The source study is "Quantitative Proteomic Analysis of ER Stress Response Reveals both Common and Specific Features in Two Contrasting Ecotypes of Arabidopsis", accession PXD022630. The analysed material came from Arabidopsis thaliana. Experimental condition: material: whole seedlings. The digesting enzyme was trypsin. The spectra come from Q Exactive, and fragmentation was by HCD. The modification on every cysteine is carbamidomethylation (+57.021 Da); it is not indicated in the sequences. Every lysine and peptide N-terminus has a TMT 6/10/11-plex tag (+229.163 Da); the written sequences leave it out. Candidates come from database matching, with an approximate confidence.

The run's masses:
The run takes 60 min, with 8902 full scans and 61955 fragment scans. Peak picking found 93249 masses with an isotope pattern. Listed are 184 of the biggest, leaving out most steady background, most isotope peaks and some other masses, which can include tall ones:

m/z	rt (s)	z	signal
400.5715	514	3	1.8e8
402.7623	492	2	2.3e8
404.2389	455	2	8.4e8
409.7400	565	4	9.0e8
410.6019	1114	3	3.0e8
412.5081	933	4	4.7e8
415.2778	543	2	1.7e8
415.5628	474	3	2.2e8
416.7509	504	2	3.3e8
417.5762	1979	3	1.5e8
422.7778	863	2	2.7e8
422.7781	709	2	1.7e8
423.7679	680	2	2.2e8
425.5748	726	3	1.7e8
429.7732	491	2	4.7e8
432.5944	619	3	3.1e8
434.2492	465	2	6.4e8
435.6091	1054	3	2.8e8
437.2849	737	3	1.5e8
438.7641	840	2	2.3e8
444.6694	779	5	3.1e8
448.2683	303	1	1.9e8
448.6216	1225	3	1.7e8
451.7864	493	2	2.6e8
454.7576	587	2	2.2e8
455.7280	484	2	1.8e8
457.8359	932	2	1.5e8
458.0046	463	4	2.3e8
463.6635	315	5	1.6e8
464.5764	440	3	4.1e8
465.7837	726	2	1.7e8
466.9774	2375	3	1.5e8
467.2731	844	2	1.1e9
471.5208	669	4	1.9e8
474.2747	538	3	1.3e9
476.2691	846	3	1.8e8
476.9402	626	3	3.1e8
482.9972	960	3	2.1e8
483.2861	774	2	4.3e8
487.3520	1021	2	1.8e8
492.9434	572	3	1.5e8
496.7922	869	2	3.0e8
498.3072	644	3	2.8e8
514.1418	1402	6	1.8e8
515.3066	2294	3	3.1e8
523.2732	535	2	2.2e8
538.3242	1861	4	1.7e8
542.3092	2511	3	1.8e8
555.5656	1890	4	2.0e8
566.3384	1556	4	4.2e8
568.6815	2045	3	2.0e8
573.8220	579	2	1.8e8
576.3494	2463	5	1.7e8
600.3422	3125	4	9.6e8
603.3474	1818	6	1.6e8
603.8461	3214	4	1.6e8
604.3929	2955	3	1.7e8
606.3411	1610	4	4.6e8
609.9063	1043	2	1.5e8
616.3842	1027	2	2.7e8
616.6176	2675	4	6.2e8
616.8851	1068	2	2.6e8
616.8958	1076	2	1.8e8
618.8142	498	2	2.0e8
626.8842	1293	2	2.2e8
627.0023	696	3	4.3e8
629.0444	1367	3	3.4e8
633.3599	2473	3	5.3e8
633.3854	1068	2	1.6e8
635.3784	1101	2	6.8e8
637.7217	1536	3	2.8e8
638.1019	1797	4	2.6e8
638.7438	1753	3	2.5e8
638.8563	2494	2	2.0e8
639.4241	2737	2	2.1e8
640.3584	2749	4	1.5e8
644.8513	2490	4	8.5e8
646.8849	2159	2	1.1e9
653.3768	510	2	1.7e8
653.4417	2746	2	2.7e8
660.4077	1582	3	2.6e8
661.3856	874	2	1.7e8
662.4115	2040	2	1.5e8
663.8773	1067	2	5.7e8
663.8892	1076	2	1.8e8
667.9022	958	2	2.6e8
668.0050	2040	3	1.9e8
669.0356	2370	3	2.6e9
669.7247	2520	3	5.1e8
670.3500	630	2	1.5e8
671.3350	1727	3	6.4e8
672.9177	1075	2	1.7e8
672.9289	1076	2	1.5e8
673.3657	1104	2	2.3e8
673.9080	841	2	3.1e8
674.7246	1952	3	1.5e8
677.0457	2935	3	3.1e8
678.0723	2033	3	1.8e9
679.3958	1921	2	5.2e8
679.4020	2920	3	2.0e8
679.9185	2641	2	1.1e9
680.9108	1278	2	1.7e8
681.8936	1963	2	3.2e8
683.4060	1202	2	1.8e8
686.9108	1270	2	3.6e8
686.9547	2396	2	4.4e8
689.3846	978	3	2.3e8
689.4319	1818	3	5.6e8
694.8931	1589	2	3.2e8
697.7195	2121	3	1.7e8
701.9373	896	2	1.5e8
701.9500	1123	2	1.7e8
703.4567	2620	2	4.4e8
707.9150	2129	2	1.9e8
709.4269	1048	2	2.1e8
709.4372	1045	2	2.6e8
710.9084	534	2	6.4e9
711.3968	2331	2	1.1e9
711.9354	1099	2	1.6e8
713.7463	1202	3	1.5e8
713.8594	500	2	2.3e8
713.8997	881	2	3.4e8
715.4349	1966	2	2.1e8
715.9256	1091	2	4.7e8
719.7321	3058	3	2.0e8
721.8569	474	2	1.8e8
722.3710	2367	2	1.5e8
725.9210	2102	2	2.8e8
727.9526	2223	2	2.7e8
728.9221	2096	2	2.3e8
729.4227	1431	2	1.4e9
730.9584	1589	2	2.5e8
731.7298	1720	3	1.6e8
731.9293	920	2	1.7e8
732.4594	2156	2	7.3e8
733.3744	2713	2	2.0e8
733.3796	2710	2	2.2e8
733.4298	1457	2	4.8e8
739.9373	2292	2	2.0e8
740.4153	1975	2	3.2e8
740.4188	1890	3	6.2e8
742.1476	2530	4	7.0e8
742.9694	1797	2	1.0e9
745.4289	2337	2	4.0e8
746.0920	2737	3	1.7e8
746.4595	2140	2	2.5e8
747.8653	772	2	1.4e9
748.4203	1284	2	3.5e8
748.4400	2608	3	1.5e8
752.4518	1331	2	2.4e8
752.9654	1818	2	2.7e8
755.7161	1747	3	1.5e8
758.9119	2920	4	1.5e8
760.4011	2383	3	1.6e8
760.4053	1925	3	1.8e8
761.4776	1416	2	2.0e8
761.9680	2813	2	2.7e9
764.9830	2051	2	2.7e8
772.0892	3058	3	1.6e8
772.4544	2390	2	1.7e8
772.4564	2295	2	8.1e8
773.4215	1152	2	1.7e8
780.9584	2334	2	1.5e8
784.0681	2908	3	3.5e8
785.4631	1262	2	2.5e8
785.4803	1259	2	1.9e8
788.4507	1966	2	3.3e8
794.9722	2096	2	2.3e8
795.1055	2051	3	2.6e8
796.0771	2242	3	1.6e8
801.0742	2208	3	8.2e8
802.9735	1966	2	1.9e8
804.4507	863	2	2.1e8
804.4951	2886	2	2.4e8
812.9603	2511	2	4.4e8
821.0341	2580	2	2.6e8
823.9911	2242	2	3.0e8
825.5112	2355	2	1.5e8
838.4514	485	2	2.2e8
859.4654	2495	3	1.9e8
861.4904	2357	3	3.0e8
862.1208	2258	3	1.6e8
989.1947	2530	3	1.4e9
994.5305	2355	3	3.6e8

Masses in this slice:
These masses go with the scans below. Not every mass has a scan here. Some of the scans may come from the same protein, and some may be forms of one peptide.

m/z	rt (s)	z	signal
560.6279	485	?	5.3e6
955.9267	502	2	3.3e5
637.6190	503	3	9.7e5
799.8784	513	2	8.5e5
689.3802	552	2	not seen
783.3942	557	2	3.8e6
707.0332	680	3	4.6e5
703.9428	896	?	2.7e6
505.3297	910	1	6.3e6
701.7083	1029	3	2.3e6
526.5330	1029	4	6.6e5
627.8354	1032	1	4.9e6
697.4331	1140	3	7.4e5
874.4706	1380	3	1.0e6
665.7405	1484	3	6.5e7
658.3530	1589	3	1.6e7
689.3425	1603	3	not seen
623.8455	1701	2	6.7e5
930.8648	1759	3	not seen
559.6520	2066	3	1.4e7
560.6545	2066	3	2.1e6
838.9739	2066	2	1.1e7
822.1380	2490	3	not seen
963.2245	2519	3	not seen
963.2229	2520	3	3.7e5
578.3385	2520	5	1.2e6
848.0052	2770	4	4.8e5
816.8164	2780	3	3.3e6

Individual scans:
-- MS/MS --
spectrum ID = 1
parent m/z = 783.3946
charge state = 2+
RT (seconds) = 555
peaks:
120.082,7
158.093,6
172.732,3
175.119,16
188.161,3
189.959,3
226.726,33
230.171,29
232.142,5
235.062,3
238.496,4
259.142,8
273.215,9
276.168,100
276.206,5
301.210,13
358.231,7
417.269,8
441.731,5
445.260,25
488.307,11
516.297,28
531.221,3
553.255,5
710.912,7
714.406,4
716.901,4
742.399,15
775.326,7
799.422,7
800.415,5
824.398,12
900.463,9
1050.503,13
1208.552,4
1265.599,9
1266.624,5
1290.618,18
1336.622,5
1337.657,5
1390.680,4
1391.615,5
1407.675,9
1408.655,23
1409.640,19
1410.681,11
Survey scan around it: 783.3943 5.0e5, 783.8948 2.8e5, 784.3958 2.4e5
What each peak is:
m/z 175.119: y1 +R
m/z 276.168: y2 +T
m/z 824.398: y7
m/z 1050.503: y9 +PE
m/z 1208.552: y11 +SA
m/z 1265.599: y12 +G
m/z 301.210: b1 +A
m/z 358.231: b2 +G
m/z 445.260: b3 +S
m/z 516.297: b4 +A
m/z 742.399: b6 +PE
m/z 799.422: b7 +G
m/z 900.463: b8 +T
m/z 1290.618: b11 +QFD
m/z 158.093: y1-NH3
m/z 259.142: y2-NH3
m/z 273.215: a1
m/z 417.269: a3
m/z 488.307: a4
m/z 714.406: a6
m/z 120.082: immonium F
m/z 230.171: tag ion
m/z 800.415: b7 isotope
Suggested sequence: AGSAPEGTQFDTR (prob. 90%)

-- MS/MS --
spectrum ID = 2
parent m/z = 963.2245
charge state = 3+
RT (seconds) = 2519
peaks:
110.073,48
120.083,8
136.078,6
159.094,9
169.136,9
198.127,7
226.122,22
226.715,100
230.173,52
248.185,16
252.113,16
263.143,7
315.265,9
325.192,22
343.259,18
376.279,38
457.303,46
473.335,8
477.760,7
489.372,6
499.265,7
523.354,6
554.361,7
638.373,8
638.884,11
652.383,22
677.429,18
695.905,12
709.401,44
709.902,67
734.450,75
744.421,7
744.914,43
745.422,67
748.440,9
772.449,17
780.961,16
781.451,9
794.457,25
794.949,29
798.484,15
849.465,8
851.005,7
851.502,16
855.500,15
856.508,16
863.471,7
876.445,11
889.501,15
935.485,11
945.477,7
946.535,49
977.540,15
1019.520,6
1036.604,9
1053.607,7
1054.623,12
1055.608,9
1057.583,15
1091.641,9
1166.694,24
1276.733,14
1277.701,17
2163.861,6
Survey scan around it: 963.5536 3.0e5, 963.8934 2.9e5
What each peak is:
m/z 376.279: y1 +K
m/z 523.354: y2 +F
m/z 677.429: y4 +PG
m/z 734.450: y5 +G
m/z 849.465: y6 +D
m/z 946.535: y7 +P
m/z 343.259: b1 +L
m/z 457.303: b2 +N
m/z 554.361: b3 +P
m/z 798.484: b5 +PF
m/z 855.500: b6 +G
m/z 1053.607: b8 +PT
m/z 1166.694: b9 +L
m/z 652.383: b10++ +H
m/z 709.401: b11++ +N
m/z 744.914: b12++ +A
m/z 794.457: b13++ +V
m/z 851.005: b14++ +L
m/z 1057.583: y8-NH3
m/z 781.451: b5-NH3
m/z 315.265: a1
m/z 198.127: int. QP-CO
m/z 226.122: int. QP
m/z 252.113: int. HN
m/z 110.073: immonium H
m/z 120.083: immonium F
m/z 230.173: tag ion
m/z 709.902: b11++ isotope
m/z 745.422: b12++ isotope
m/z 794.949: b13++ isotope
m/z 856.508: b6 isotope
Suggested sequence: LNPPFGPTLHNAVLLQPDGPGFK (prob. 99%)

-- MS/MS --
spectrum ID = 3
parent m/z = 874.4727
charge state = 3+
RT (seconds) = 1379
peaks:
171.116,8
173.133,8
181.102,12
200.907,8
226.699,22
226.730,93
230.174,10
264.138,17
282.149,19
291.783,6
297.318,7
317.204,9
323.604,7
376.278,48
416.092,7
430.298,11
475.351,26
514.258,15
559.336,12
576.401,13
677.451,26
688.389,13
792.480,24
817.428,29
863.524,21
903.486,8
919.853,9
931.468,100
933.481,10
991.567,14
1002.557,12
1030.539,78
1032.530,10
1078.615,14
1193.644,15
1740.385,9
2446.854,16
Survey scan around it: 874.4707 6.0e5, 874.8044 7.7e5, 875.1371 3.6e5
What each peak is:
m/z 376.278: y1 +K
m/z 475.351: y2 +V
m/z 576.401: y3 +T
m/z 677.451: y4 +T
m/z 792.480: y5 +D
m/z 863.524: y6 +A
m/z 991.567: y8 +GA
m/z 1078.615: y9 +S
m/z 1193.644: y10 +D
m/z 317.204: b1 +S
m/z 430.298: b2 +I
m/z 559.336: b3 +E
m/z 688.389: b4 +E
m/z 817.428: b5 +E
m/z 931.468: b6 +N
m/z 1030.539: b7 +V
m/z 903.486: a6
m/z 1002.557: a7
m/z 514.258: int. PTTVD
m/z 230.174: tag ion
Suggested sequence: SIEEENVPTTVDSGAADTTVK (prob. 99%)

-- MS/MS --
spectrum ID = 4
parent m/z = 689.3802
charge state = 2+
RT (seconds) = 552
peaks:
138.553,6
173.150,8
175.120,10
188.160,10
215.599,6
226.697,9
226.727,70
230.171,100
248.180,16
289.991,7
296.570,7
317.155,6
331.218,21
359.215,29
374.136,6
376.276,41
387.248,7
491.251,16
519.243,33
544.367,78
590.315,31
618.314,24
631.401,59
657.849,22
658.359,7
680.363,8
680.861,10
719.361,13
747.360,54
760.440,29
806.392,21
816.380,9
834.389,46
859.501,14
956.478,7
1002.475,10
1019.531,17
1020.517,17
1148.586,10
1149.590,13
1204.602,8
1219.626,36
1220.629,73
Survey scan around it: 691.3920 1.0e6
What each peak is:
m/z 376.276: y1 +K
m/z 544.367: y3 +PA
m/z 631.401: y4 +S
m/z 760.440: y5 +E
m/z 859.501: y6 +V
m/z 1019.531: y7 +C
m/z 359.215: b1 +E
m/z 519.243: b2 +C
m/z 618.314: b3 +V
m/z 747.360: b4 +E
m/z 834.389: b5 +S
m/z 1002.475: b7 +PA
m/z 816.380: b5-H2O
m/z 331.218: a1
m/z 491.251: a2
m/z 590.315: a3
m/z 719.361: a4
m/z 806.392: a5
m/z 680.363: precursor-H2O++
m/z 680.861: precursor-NH3++
m/z 230.171: tag ion
Suggested sequence: ECVESPAK (prob. 99%)

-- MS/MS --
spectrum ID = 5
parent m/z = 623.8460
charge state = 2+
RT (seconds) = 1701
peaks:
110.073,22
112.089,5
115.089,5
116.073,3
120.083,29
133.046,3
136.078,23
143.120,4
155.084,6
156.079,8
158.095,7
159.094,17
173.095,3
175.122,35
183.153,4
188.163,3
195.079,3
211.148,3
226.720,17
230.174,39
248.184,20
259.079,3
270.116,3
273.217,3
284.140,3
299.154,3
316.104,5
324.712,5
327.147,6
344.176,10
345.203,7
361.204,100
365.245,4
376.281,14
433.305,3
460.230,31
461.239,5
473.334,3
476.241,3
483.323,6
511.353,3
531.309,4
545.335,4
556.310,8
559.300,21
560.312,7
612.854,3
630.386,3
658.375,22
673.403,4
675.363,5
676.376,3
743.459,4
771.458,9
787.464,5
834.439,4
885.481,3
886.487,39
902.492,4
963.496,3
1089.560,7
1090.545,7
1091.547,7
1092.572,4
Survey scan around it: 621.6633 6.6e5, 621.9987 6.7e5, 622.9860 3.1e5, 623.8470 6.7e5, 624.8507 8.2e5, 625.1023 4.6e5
What each peak is:
m/z 175.122: y1 +R
m/z 361.204: y2 +W
m/z 476.241: y3 +D
m/z 787.464: y6 +VVL
m/z 902.492: y7 +D
m/z 345.203: b1 +D
m/z 460.230: b2 +D
m/z 559.300: b3 +V
m/z 658.375: b4 +V
m/z 771.458: b5 +L
m/z 886.487: b6 +D
m/z 158.095: y1-NH3
m/z 344.176: y2-NH3
m/z 531.309: a3
m/z 630.386: a4
m/z 743.459: a5
m/z 112.089: immonium R-NH3
m/z 159.094: immonium W
m/z 230.174: tag ion
m/z 461.239: b2 isotope
m/z 560.312: b3 isotope
Suggested sequence: DDVVLDWR (prob. 99%)

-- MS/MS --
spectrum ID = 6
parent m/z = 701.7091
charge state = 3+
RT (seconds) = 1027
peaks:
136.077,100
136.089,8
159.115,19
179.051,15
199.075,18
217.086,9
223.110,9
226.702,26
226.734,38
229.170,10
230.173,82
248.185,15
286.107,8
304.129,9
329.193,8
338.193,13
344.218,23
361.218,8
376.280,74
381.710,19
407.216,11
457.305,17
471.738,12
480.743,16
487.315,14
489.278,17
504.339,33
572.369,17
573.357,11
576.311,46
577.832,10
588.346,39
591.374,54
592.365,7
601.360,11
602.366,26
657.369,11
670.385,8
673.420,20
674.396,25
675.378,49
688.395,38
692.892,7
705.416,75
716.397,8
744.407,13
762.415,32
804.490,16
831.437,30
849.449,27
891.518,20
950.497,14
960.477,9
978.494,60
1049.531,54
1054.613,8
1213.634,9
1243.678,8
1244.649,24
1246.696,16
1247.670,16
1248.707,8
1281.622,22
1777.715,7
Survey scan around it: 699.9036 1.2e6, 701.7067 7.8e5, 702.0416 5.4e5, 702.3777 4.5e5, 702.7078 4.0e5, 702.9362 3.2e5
What each peak is:
m/z 376.280: y1 +K
m/z 504.339: y2 +Q
m/z 591.374: y3 +S
m/z 705.416: y4 +N
m/z 804.490: y5 +V
m/z 891.518: y6 +S
m/z 1054.613: y7 +Y
m/z 361.218: b1 +M
m/z 489.278: b2 +Q
m/z 576.311: b3 +S
m/z 675.378: b4 +V
m/z 762.415: b5 +S
m/z 849.449: b6 +S
m/z 978.494: b7 +E
m/z 1049.531: b8 +A
m/z 487.315: y2-NH3
m/z 573.357: y3-H2O
m/z 688.395: y4-NH3
m/z 657.369: b4-H2O
m/z 744.407: b5-H2O
m/z 831.437: b6-H2O
m/z 960.477: b7-H2O
m/z 1281.622: b10-H2O
m/z 950.497: a7
m/z 199.075: int. SE-H2O
m/z 217.086: int. SE
m/z 136.077: immonium Y
m/z 230.173: tag ion
Suggested sequence: MQSVSSEAYSVNSQK (prob. 99%)

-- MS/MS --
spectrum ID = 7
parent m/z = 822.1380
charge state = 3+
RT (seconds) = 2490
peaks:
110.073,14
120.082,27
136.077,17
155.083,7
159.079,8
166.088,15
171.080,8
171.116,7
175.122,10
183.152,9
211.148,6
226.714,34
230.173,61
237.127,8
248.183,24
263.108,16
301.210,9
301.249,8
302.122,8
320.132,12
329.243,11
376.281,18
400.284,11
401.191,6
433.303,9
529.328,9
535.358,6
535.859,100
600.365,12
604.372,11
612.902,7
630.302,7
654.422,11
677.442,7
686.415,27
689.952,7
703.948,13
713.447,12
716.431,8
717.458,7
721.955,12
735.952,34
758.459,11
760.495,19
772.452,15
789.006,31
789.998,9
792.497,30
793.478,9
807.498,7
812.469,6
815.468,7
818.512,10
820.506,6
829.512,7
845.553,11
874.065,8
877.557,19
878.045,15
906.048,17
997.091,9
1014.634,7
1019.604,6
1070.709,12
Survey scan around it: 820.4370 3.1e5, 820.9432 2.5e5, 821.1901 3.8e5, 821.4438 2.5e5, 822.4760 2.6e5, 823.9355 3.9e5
What each peak is:
m/z 166.088: y1 +F
m/z 237.127: y2 +A
m/z 301.210: b1 +A
m/z 400.284: b2 +V
m/z 529.328: b3 +E
m/z 600.365: b4 +A
m/z 713.447: b5 +I
m/z 1070.709: b6 +K
m/z 535.859: b6++
m/z 612.902: b8++ +PG
m/z 686.415: b9++ +M[+15.9949]
m/z 735.952: b10++ +V
m/z 792.497: b11++ +L
m/z 877.557: b13++ +GL
m/z 906.048: b14++ +G
m/z 604.372: b8-NH3++
m/z 1019.604: b17-H2O++
m/z 155.083: int. PG
m/z 159.079: int. GT
m/z 171.116: int. LG
m/z 302.122: int. PGM[+15.9949]
m/z 401.191: int. PGM[+15.9949]V
m/z 120.082: immonium F
m/z 230.173: tag ion
m/z 878.045: b13++ isotope
Suggested sequence: AVEAIKPGM[+15.9949]VLGLGTGSTAAF (prob. 90%)

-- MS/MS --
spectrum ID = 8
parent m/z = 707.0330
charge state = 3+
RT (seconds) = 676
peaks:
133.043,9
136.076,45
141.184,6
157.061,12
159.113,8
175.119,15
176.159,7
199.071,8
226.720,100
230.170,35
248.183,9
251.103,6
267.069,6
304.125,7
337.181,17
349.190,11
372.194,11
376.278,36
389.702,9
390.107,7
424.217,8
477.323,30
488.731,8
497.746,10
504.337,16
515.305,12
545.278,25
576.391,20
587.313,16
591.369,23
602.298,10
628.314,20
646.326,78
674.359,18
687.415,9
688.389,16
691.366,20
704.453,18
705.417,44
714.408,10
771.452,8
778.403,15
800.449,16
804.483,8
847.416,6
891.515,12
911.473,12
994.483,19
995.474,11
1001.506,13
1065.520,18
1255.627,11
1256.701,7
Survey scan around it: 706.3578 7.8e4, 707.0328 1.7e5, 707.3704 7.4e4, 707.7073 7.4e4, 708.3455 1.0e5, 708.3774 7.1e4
Relative to scan 6, this peptide measures about 15.97 Da heavier. Recurring here: that scan's y1, y2, y3, y4, y5 and y6. Moved by the same mass: that scan's b4 to 691.366, b5 to 778.403, b7 to 994.483, b8 to 1065.520.
What each peak is:
m/z 376.278: y1 +K
m/z 504.337: y2 +Q
m/z 591.369: y3 +S
m/z 705.417: y4 +N
m/z 804.483: y5 +V
m/z 891.515: y6 +S
m/z 691.366: b4
m/z 778.403: b5 +S
m/z 994.483: b7 +SE
m/z 1065.520: b8 +A
m/z 688.389: y4-NH3
m/z 714.408: b5-CH4SO
m/z 847.416: b6-H2O
m/z 1001.506: b8-CH4SO
m/z 136.076: immonium Y
m/z 230.170: tag ion
m/z 995.474: b7 isotope
Suggested sequence: M[+15.9949]QSVSSEAYSVNSQK (prob. 99%)

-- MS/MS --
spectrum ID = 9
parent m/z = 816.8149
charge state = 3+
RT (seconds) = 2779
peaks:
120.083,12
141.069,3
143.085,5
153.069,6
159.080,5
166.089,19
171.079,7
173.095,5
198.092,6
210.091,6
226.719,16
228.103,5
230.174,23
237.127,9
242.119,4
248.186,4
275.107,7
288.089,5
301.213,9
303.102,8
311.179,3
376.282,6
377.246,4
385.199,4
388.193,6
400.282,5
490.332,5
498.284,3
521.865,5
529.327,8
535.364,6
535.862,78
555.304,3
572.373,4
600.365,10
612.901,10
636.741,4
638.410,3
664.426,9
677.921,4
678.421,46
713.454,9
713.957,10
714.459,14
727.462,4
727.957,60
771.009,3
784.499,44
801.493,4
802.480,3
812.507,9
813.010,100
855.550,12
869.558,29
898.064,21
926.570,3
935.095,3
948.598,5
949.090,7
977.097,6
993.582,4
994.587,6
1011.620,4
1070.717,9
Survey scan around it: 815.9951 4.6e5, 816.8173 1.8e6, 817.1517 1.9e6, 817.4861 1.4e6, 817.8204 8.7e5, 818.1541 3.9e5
Against scan 7, this peptide measures about 15.97 Da lighter. Recurring here: that scan's b3, b4, b5, b6, b6++, b8++, y1 and y2. Moved by the same mass, divided by the ion's charge: scan 7's b9++ to 678.421, b10++ to 727.957, b11++ to 784.499, b13++ to 869.558, b14++ to 898.064.
What each peak is:
m/z 166.089: y1 +F
m/z 237.127: y2 +A
m/z 301.213: b1 +A
m/z 400.282: b2 +V
m/z 529.327: b3 +E
m/z 600.365: b4 +A
m/z 713.454: b5 +I
m/z 1070.717: b6 +K
m/z 535.862: b6++
m/z 612.901: b8++ +PG
m/z 678.421: b9++ +M
m/z 727.957: b10++ +V
m/z 784.499: b11++ +L
m/z 813.010: b12++ +G
m/z 869.558: b13++ +L
m/z 898.064: b14++ +G
m/z 977.097: b16++ +TG
m/z 1011.620: b17-H2O++
m/z 572.373: a4
m/z 141.069: int. GT-H2O
m/z 143.085: int. AA
m/z 159.080: int. GT
m/z 173.095: int. TA
m/z 385.199: int. PGMV
m/z 498.284: int. PGMVL
m/z 555.304: int. PGMVLG
m/z 120.083: immonium F
m/z 230.174: tag ion
Suggested sequence: AVEAIKPGMVLGLGTGSTAAF (prob. 99%)

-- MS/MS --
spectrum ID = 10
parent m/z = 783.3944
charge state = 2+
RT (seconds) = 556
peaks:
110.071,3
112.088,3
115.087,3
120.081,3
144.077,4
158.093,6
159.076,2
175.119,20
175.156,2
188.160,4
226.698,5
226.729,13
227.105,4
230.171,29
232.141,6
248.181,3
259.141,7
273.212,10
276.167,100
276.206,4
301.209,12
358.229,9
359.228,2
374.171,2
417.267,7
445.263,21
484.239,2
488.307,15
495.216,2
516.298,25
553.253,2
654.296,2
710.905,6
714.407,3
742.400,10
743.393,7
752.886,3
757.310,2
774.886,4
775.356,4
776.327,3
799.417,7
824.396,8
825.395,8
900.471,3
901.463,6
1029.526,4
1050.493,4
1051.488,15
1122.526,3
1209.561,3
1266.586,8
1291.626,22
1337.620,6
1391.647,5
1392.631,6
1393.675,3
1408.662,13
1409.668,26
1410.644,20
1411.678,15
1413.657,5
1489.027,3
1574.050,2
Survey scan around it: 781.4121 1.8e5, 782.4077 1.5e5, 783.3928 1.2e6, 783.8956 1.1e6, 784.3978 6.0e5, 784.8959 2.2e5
Same precursor as scan 1 and at about the same time. Shared peaks include scan 1's b4, b6, b7, b8, y1, y2, y7 and y9.
What each peak is:
m/z 175.119: y1 +R
m/z 276.167: y2 +T
m/z 824.396: y7
m/z 1050.493: y9 +PE
m/z 301.209: b1 +A
m/z 358.229: b2 +G
m/z 445.263: b3 +S
m/z 516.298: b4 +A
m/z 742.400: b6 +PE
m/z 799.417: b7 +G
m/z 900.471: b8 +T
m/z 1391.647: b12
m/z 158.093: y1-NH3
m/z 259.141: y2-NH3
m/z 374.171: y3-NH3
m/z 273.212: a1
m/z 417.267: a3
m/z 488.307: a4
m/z 714.407: a6
m/z 774.886: precursor-NH3++
m/z 159.076: int. SA
m/z 227.105: int. PE
m/z 112.088: immonium R-NH3
m/z 120.081: immonium F
m/z 230.171: tag ion
m/z 359.228: b2 isotope
m/z 743.393: b6 isotope
m/z 1392.631: b12 isotope
Suggested sequence: AGSAPEGTQFDTR (prob. 90%)

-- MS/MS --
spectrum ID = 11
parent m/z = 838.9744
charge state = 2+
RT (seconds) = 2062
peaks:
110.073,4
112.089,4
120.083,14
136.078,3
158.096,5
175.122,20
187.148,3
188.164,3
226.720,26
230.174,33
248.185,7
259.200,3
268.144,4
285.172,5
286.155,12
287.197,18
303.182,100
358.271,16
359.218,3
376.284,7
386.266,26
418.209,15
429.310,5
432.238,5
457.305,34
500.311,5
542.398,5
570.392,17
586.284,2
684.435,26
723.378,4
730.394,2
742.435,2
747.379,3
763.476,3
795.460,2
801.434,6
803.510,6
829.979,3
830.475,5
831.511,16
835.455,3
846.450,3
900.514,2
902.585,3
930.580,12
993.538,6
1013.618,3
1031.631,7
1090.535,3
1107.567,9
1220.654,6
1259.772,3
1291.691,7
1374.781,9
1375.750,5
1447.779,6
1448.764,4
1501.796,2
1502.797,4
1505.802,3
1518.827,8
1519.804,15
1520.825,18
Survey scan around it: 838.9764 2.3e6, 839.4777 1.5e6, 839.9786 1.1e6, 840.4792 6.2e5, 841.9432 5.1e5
What each peak is:
m/z 175.122: y1 +R
m/z 303.182: y2 +Q
m/z 418.209: y3 +D
m/z 747.379: y6 +TLD
m/z 846.450: y7 +V
m/z 993.538: y8 +F
m/z 1107.567: y9 +N
m/z 1220.654: y10 +I
m/z 1291.691: y11 +A
m/z 287.197: b1 +G
m/z 386.266: b2 +V
m/z 457.305: b3 +A
m/z 570.392: b4 +I
m/z 684.435: b5 +N
m/z 831.511: b6 +F
m/z 930.580: b7 +V
m/z 1031.631: b8 +T
m/z 1259.772: b10 +LD
m/z 1374.781: b11 +D
m/z 158.096: y1-NH3
m/z 285.172: y2-H2O
m/z 286.155: y2-NH3
m/z 1090.535: y9-NH3
m/z 1013.618: b8-H2O
m/z 259.200: a1
m/z 358.271: a2
m/z 429.310: a3
m/z 542.398: a4
m/z 803.510: a6
m/z 902.585: a7
m/z 829.979: precursor-H2O++
m/z 830.475: precursor-NH3++
m/z 112.089: immonium R-NH3
m/z 120.083: immonium F
m/z 230.174: tag ion
Suggested sequence: GVAINFVTLDDQR (prob. 99%)

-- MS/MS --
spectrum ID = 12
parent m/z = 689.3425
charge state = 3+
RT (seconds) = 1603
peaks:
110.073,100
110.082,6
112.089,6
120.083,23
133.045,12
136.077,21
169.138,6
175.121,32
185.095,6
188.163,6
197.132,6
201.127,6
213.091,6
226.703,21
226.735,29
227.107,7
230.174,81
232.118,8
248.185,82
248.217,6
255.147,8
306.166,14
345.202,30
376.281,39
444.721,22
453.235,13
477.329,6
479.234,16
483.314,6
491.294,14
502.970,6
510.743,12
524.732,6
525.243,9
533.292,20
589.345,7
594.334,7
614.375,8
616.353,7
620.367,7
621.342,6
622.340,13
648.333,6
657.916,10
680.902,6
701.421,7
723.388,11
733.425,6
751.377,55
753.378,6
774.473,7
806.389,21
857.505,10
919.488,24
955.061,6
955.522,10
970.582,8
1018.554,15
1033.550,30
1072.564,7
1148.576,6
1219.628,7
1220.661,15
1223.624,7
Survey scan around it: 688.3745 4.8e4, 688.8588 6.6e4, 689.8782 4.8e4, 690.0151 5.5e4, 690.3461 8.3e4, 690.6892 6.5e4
What each peak is:
m/z 175.121: y1 +R
m/z 533.292: y4 +NFP
m/z 648.333: y5 +D
m/z 806.389: y7 +GT
m/z 919.488: y8 +L
m/z 1018.554: y9 +V
m/z 491.294: b2 +NF
m/z 622.340: b3 +M
m/z 751.377: b4 +E
m/z 444.721: b5++ +H
m/z 524.732: b6++ +C
m/z 255.147: y2-NH3
m/z 594.334: a3
m/z 723.388: a4
m/z 110.073: immonium H
m/z 112.089: immonium R-NH3
m/z 120.083: immonium F
m/z 133.045: immonium C(cam)
m/z 230.174: tag ion
Suggested sequence: NFMEHCVLGTDNFPR (prob. 99%)

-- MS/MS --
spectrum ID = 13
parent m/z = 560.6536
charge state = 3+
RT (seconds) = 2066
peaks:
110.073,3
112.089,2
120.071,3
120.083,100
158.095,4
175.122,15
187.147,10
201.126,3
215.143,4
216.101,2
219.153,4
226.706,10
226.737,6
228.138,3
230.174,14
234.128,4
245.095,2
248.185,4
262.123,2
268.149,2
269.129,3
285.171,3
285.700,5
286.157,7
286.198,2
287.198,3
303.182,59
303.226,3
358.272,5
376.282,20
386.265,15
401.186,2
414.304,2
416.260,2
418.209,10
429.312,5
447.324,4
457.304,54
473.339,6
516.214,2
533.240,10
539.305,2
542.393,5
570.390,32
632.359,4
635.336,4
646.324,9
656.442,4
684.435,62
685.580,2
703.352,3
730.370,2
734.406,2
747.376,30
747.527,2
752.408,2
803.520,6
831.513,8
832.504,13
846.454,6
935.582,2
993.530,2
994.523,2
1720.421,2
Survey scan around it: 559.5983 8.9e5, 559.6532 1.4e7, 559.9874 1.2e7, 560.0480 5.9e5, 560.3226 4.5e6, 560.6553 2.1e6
What each peak is:
m/z 175.122: y1 +R
m/z 303.182: y2 +Q
m/z 418.209: y3 +D
m/z 533.240: y4 +D
m/z 646.324: y5 +L
m/z 747.376: y6 +T
m/z 846.454: y7 +V
m/z 287.198: b1 +G
m/z 386.265: b2 +V
m/z 457.304: b3 +A
m/z 570.390: b4 +I
m/z 684.435: b5 +N
m/z 831.513: b6 +F
m/z 158.095: y1-NH3
m/z 285.171: y2-H2O
m/z 286.157: y2-NH3
m/z 401.186: y3-NH3
m/z 516.214: y4-NH3
m/z 358.272: a2
m/z 429.312: a3
m/z 542.393: a4
m/z 656.442: a5
m/z 803.520: a6
m/z 187.147: int. TL-CO
m/z 201.126: int. VT
m/z 215.143: int. TL
m/z 228.138: int. IN
m/z 234.128: int. NF-CO
m/z 262.123: int. NF
m/z 112.089: immonium R-NH3
m/z 120.083: immonium F
m/z 230.174: tag ion
m/z 832.504: b6 isotope
Suggested sequence: GVAINFVTLDDQR picked at isotope +3 (prob. 99%)

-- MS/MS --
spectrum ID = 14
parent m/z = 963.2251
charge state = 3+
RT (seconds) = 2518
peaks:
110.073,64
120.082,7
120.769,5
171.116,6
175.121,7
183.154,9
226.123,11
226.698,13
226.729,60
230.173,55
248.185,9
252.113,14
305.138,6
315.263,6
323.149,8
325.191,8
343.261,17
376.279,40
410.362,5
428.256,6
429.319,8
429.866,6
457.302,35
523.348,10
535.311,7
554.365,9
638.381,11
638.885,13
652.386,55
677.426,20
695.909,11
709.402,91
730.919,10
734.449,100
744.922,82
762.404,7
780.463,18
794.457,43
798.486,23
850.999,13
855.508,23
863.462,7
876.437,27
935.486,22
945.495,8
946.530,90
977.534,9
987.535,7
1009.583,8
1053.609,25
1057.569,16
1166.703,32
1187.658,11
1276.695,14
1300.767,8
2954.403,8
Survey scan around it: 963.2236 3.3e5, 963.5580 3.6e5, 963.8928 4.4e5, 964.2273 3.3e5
The same precursor as scan 2 and at about the same time. Shared peaks include that scan's b12++, b13++, b14++, y1, y2, y4, y5 and y7.
What each peak is:
m/z 376.279: y1 +K
m/z 523.348: y2 +F
m/z 677.426: y4 +PG
m/z 734.449: y5 +G
m/z 946.530: y7 +PD
m/z 1187.658: y9 +LQ
m/z 1300.767: y10 +L
m/z 343.261: b1 +L
m/z 457.302: b2 +N
m/z 554.365: b3 +P
m/z 798.486: b5 +PF
m/z 855.508: b6 +G
m/z 1053.609: b8 +PT
m/z 1166.703: b9 +L
m/z 652.386: b10++ +H
m/z 709.402: b11++ +N
m/z 744.922: b12++ +A
m/z 794.457: b13++ +V
m/z 850.999: b14++ +L
m/z 1057.569: y8-NH3
m/z 780.463: b5-H2O
m/z 315.263: a1
m/z 171.116: int. AV
m/z 226.123: int. QP
m/z 252.113: int. HN
m/z 323.149: int. HNA
m/z 110.073: immonium H
m/z 120.082: immonium F
m/z 230.173: tag ion
Suggested sequence: LNPPFGPTLHNAVLLQPDGPGFK (prob. 99%)

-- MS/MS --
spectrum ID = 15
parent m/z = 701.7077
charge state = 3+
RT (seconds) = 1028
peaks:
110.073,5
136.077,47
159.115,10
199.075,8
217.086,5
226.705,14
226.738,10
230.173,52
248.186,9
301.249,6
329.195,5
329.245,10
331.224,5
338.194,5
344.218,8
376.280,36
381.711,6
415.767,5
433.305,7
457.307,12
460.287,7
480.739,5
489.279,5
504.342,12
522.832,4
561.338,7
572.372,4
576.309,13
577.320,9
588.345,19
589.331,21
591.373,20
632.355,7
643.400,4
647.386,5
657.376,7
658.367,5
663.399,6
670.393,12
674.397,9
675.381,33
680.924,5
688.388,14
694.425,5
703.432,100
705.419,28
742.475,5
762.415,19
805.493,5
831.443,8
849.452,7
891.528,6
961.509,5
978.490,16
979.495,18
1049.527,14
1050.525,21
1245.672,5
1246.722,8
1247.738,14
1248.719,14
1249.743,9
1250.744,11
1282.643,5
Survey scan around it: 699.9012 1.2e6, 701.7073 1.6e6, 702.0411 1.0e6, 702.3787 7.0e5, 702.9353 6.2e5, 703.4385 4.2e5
The same precursor as scan 6 and at about the same time. The peaks in common include scan 6's b6, b7, b8, y1, y2, y3, y4 and y6.
What each peak is:
m/z 376.280: y1 +K
m/z 504.342: y2 +Q
m/z 591.373: y3 +S
m/z 705.419: y4 +N
m/z 891.528: y6 +SV
m/z 489.279: b2 +MQ
m/z 576.309: b3 +S
m/z 675.381: b4 +V
m/z 762.415: b5 +S
m/z 849.452: b6 +S
m/z 978.490: b7 +E
m/z 1049.527: b8 +A
m/z 688.388: y4-NH3
m/z 657.376: b4-H2O
m/z 831.443: b6-H2O
m/z 647.386: a4
m/z 136.077: immonium Y
m/z 230.173: tag ion
m/z 577.320: b3 isotope
m/z 979.495: b7 isotope
Suggested sequence: MQSVSSEAYSVNSQK (prob. 99%)

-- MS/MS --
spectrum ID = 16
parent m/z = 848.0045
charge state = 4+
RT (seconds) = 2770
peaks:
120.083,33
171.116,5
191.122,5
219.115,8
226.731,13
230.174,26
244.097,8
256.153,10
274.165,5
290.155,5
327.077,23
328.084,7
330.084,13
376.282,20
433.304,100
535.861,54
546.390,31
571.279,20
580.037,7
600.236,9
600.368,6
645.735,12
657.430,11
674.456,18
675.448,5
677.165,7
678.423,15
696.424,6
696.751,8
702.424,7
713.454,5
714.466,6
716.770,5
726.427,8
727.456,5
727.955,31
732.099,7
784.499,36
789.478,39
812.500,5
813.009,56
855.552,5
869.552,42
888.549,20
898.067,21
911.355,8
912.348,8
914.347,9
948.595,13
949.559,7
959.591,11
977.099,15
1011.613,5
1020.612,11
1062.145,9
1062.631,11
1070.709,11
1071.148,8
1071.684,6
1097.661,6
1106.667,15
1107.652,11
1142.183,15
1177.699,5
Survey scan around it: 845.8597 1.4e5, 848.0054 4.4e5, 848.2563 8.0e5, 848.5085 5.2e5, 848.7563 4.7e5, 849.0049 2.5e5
Compared with scan 9, the neutral mass is about 940.57 Da heavier. The peaks in common include scan 9's b6++, b9++, b10++, b11++, b12++, b13++, b14++ and b16++. Moved by the same mass: scan 9's y1 to 1106.667 (y8 here), y2 to 1177.699 (y9 here).
What each peak is:
m/z 376.282: y1 +K
m/z 433.304: y2 +G
m/z 546.390: y3 +I
m/z 674.456: y4 +Q
m/z 789.478: y5 +D
m/z 888.549: y6 +V
m/z 959.591: y7 +A
m/z 1106.667: y8 +F
m/z 1177.699: y9 +A
m/z 600.368: b4
m/z 713.454: b5 +I
m/z 1070.709: b6 +K
m/z 535.861: b6++
m/z 678.423: b9++ +PGM
m/z 727.955: b10++ +V
m/z 784.499: b11++ +L
m/z 813.009: b12++ +G
m/z 869.552: b13++ +L
m/z 898.067: b14++ +G
m/z 948.595: b15++ +T
m/z 977.099: b16++ +G
m/z 1020.612: b17++ +S
m/z 1071.148: b18++ +T
m/z 1142.183: b20++ +AA
m/z 657.430: y4-NH3
m/z 1011.613: b17-H2O++
m/z 1062.145: b18-H2O++
m/z 1062.631: b18-NH3++
m/z 1097.661: b19-H2O++
m/z 171.116: int. LG
m/z 191.122: int. AF-CO
m/z 219.115: int. AF
m/z 244.097: int. DQ
m/z 290.155: int. AAF
m/z 120.083: immonium F
m/z 230.174: tag ion
m/z 675.448: y4 isotope
m/z 1107.652: y8 isotope
Suggested sequence: AVEAIKPGMVLGLGTGSTAAFAVDQIGK (prob. 99%)

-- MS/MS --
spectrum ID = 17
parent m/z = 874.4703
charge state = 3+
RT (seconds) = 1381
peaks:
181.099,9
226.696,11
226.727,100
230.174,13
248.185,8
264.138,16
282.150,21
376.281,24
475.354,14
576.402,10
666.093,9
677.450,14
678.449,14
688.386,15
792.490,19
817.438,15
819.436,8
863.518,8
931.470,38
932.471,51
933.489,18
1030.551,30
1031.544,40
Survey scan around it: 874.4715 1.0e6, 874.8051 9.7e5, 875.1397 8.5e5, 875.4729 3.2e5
Same precursor as scan 3 and at about the same time. The peaks in common include scan 3's b6, b7, y1, y2, y3, y4, y5 and y6.
What each peak is:
m/z 376.281: y1 +K
m/z 475.354: y2 +V
m/z 576.402: y3 +T
m/z 677.450: y4 +T
m/z 792.490: y5 +D
m/z 863.518: y6 +A
m/z 688.386: b4
m/z 817.438: b5 +E
m/z 931.470: b6 +N
m/z 1030.551: b7 +V
m/z 230.174: tag ion
Suggested sequence: SIEEENVPTTVDSGAADTTVK (prob. 99%)

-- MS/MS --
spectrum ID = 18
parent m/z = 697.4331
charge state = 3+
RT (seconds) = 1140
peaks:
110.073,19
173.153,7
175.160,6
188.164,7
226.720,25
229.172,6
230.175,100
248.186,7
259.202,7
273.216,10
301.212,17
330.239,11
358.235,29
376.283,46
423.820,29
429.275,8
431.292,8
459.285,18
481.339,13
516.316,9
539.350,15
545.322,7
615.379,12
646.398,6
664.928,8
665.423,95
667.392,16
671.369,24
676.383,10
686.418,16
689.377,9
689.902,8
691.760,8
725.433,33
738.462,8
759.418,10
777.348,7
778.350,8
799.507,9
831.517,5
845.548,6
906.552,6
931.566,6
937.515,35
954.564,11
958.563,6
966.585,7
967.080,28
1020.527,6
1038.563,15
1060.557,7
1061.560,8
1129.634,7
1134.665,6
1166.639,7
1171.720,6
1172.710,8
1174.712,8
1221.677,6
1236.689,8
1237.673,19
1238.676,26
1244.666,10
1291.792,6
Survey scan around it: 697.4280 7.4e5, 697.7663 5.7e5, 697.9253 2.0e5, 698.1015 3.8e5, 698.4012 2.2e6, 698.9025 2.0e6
What each peak is:
m/z 376.283: y1 +K
m/z 423.820: y3++ +LK
m/z 481.339: y4++ +D
m/z 1291.792: y7 +SQD
m/z 646.398: y7++
m/z 738.462: y9++ +AL
m/z 831.517: y11++ +SV
m/z 301.212: b1 +A
m/z 429.275: b2 +Q
m/z 516.316: b3 +S
m/z 615.379: b4 +V
m/z 686.418: b5 +A
m/z 799.507: b6 +L
m/z 1129.634: b9 +SQD
m/z 1244.666: b10 +D
m/z 273.216: a1
m/z 691.760: precursor-NH3+++
m/z 230.175: tag ion
Suggested sequence: AQSVALSQDDLKK (prob. 99%)

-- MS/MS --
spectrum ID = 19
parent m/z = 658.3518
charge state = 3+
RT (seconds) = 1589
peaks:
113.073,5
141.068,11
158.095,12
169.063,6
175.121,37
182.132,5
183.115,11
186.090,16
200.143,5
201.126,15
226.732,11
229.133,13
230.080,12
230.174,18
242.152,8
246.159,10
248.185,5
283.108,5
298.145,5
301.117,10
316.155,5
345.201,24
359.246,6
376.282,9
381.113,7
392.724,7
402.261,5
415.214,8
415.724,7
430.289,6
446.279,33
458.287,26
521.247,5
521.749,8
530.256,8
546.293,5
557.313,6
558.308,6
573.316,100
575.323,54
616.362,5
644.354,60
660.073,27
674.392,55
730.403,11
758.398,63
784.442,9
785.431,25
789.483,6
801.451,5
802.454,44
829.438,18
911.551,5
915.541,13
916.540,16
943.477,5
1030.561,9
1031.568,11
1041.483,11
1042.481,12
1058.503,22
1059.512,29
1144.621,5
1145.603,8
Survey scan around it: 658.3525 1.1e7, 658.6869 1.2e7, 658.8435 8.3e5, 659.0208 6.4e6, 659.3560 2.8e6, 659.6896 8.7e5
What each peak is:
m/z 175.121: y1 +R
m/z 246.159: y2 +A
m/z 359.246: y3 +L
m/z 446.279: y4 +S
m/z 575.323: y5 +E
m/z 674.392: y6 +V
m/z 802.454: y7 +Q
m/z 915.541: y8 +L
m/z 1030.561: y9 +D
m/z 1144.621: y10 +N
m/z 345.201: b1 +D
m/z 458.287: b2 +I
m/z 573.316: b3 +D
m/z 644.354: b4 +A
m/z 758.398: b5 +N
m/z 829.438: b6 +A
m/z 943.477: b7 +N
m/z 1058.503: b8 +D
m/z 158.095: y1-NH3
m/z 229.133: y2-NH3
m/z 557.313: y5-H2O
m/z 784.442: y7-H2O
m/z 785.431: y7-NH3
m/z 392.724: y7-H2O++
m/z 1041.483: b8-NH3
m/z 430.289: a2
m/z 616.362: a4
m/z 730.403: a5
m/z 801.451: a6
m/z 183.115: int. SL-H2O
m/z 186.090: int. AN
m/z 201.126: int. SL
m/z 230.080: int. ND
m/z 242.152: int. LQ
m/z 298.145: int. VES-H2O
m/z 301.117: int. DAN
m/z 316.155: int. VES
m/z 230.174: tag ion
m/z 1042.481: b8-NH3 isotope
Suggested sequence: DIDANANDLQVESLAR (prob. 99%)

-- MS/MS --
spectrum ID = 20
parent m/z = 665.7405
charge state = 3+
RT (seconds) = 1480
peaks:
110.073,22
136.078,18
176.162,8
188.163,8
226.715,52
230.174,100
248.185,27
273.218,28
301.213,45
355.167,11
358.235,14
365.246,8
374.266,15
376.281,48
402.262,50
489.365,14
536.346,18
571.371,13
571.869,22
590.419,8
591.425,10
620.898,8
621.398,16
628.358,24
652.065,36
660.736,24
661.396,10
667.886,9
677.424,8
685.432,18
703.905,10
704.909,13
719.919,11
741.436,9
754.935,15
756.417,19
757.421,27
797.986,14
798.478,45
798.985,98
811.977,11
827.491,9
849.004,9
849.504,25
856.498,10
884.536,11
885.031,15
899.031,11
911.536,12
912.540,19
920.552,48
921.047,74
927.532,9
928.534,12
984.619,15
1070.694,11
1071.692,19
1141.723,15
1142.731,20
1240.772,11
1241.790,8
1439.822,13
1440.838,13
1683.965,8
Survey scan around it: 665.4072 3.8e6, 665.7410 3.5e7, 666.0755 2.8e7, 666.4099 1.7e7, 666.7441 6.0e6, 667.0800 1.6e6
What each peak is: no ion series assigned
Suggested sequence: no reliable match

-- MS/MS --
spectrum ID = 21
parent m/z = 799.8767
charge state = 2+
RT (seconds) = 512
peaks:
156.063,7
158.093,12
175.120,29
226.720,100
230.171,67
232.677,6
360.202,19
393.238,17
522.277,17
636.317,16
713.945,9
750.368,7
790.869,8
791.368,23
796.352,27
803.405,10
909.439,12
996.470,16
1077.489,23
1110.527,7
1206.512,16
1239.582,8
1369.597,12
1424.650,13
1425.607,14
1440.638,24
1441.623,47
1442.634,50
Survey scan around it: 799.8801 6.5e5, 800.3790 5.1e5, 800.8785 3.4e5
What each peak is:
m/z 175.120: y1 +R
m/z 360.202: y3 +QG
m/z 803.405: y7
m/z 1077.489: y9 +NC
m/z 1206.512: y10 +E
m/z 393.238: b1 +Y
m/z 522.277: b2 +E
m/z 636.317: b3 +N
m/z 796.352: b4 +C
m/z 909.439: b5 +L
m/z 996.470: b6 +S
m/z 1110.527: b7 +N
m/z 1239.582: b8 +E
m/z 1424.650: b10 +QG
m/z 158.093: y1-NH3
m/z 790.869: precursor-H2O++
m/z 791.368: precursor-NH3++
m/z 230.171: tag ion
Suggested sequence: YENCLSNEQGR (prob. 90%)

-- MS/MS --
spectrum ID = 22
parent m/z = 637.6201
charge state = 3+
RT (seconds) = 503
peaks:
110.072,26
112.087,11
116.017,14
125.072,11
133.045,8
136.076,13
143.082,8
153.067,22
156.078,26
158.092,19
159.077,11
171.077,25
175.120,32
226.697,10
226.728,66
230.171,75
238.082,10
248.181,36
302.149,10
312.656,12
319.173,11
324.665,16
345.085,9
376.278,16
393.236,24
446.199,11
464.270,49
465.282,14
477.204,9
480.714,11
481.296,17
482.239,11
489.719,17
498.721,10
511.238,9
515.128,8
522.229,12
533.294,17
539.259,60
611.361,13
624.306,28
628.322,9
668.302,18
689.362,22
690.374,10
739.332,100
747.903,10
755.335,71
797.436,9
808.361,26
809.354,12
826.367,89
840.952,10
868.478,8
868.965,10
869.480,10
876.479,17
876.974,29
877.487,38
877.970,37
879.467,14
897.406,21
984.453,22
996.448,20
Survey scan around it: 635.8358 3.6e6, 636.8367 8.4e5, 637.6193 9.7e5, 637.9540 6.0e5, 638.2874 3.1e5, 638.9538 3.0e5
What each peak is:
m/z 175.120: y1 +R
m/z 319.173: y3 +GS
m/z 482.239: y4 +Y
m/z 539.259: y5 +G
m/z 668.302: y6 +E
m/z 755.335: y7 +S
m/z 897.406: y9 +AA
m/z 984.453: y10 +S
m/z 393.236: b1 +Y
m/z 464.270: b2 +A
m/z 624.306: b3 +C
m/z 739.332: b4 +D
m/z 826.367: b5 +S
m/z 158.092: y1-NH3
m/z 302.149: y3-NH3
m/z 522.229: y5-NH3
m/z 809.354: y8-NH3
m/z 808.361: b5-H2O
m/z 143.082: int. AA
m/z 159.077: int. SA
m/z 112.087: immonium R-NH3
m/z 133.045: immonium C(cam)
m/z 136.076: immonium Y
m/z 230.171: tag ion
Suggested sequence: YACDSTSAASEGYGSR (prob. 90%)

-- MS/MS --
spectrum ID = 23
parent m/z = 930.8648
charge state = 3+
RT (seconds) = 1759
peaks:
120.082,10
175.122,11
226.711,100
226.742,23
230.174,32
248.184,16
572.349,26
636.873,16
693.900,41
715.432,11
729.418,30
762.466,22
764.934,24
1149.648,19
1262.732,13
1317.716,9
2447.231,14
What each peak is:
m/z 175.122: y1 +R
m/z 762.466: y6
m/z 1149.648: y10
m/z 1262.732: y11 +I
m/z 572.349: b6++
m/z 636.873: b7++ +E
m/z 693.900: b8++ +N
m/z 729.418: b9++ +A
m/z 764.934: b10++ +A
m/z 230.174: tag ion
Suggested sequence: KLAEQDENAAISSNVPYTIIR (prob. 90%)

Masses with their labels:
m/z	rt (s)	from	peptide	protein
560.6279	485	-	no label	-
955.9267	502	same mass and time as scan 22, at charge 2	YACDSTSAASEGYGSR	2-oxoglutarate (2OG) and Fe(II)-dependent oxygenase superfamily protein (F4JLS2)
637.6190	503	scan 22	YACDSTSAASEGYGSR	2-oxoglutarate (2OG) and Fe(II)-dependent oxygenase superfamily protein (F4JLS2)
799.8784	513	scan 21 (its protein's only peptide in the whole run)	YENCLSNEQGR	ICL (rests on one peptide)
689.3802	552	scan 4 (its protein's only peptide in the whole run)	ECVESPAK	TTM3 (rests on one peptide)
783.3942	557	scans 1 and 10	AGSAPEGTQFDTR	TIF4A-2
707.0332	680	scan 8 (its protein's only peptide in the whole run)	M[+15.9949]QSVSSEAYSVNSQK	hypothetical protein (A0A7G2ECK2) (rests on one peptide)
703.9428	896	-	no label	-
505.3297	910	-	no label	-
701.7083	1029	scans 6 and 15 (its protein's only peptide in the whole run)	MQSVSSEAYSVNSQK	hypothetical protein (A0A7G2ECK2) (rests on one peptide)
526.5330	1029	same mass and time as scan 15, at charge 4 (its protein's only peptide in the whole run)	MQSVSSEAYSVNSQK	hypothetical protein (A0A7G2ECK2) (rests on one peptide)
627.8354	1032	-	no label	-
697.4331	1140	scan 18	AQSVALSQDDLKK	RPI3
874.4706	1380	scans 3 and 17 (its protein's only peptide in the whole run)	SIEEENVPTTVDSGAADTTVK	At2g30620 (rests on one peptide)
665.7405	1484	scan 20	no label	-
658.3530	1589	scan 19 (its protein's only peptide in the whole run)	DIDANANDLQVESLAR	CYS1 (rests on one peptide)
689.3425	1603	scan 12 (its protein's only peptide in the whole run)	NFMEHCVLGTDNFPR	At3g24040 (Q6NKY9) (rests on one peptide)
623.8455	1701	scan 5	DDVVLDWR	2-oxoglutarate (2OG) and Fe(II)-dependent oxygenase superfamily protein (F4JLS2)
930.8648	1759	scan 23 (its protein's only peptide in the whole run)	KLAEQDENAAISSNVPYTIIR	NAD(P)-binding domain-containing protein (A0A5S9WTS3) (rests on one peptide)
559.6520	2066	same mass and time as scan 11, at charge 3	GVAINFVTLDDQR	TIF4A-2
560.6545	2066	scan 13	GVAINFVTLDDQR picked at isotope +3	TIF4A-2
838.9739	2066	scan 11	GVAINFVTLDDQR	TIF4A-2
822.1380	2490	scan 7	AVEAIKPGM[+15.9949]VLGLGTGSTAAF	RPI3
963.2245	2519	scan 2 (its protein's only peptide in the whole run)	LNPPFGPTLHNAVLLQPDGPGFK	CuAOalpha3 (rests on one peptide)
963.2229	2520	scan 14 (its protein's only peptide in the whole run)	LNPPFGPTLHNAVLLQPDGPGFK	CuAOalpha3 (rests on one peptide)
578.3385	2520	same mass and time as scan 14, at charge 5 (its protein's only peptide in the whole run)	LNPPFGPTLHNAVLLQPDGPGFK	CuAOalpha3 (rests on one peptide)
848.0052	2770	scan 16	AVEAIKPGMVLGLGTGSTAAFAVDQIGK	RPI3
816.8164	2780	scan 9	AVEAIKPGMVLGLGTGSTAAF	RPI3

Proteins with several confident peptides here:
- Scans 1, 10, 11 and 13: 2 peptides of Eukaryotic initiation factor 4A-2 (TIF4A-2, P41377). These scans cover residues 2-14 and 376-388 of its 412 residues.
- Scans 5 and 22: 2 peptides of 2-oxoglutarate (2OG) and Fe(II)-dependent oxygenase superfamily protein (DL4195C, F4JLS2). These scans cover residues 126-141 and 148-155 of its 364 residues.
- Scans 7, 9, 16 and 18: 3 peptides of Probable ribose-5-phosphate isomerase 3, chloroplastic (RPI3, Q9S726). These scans cover residues 38-50 and 56-83 of its 276 residues.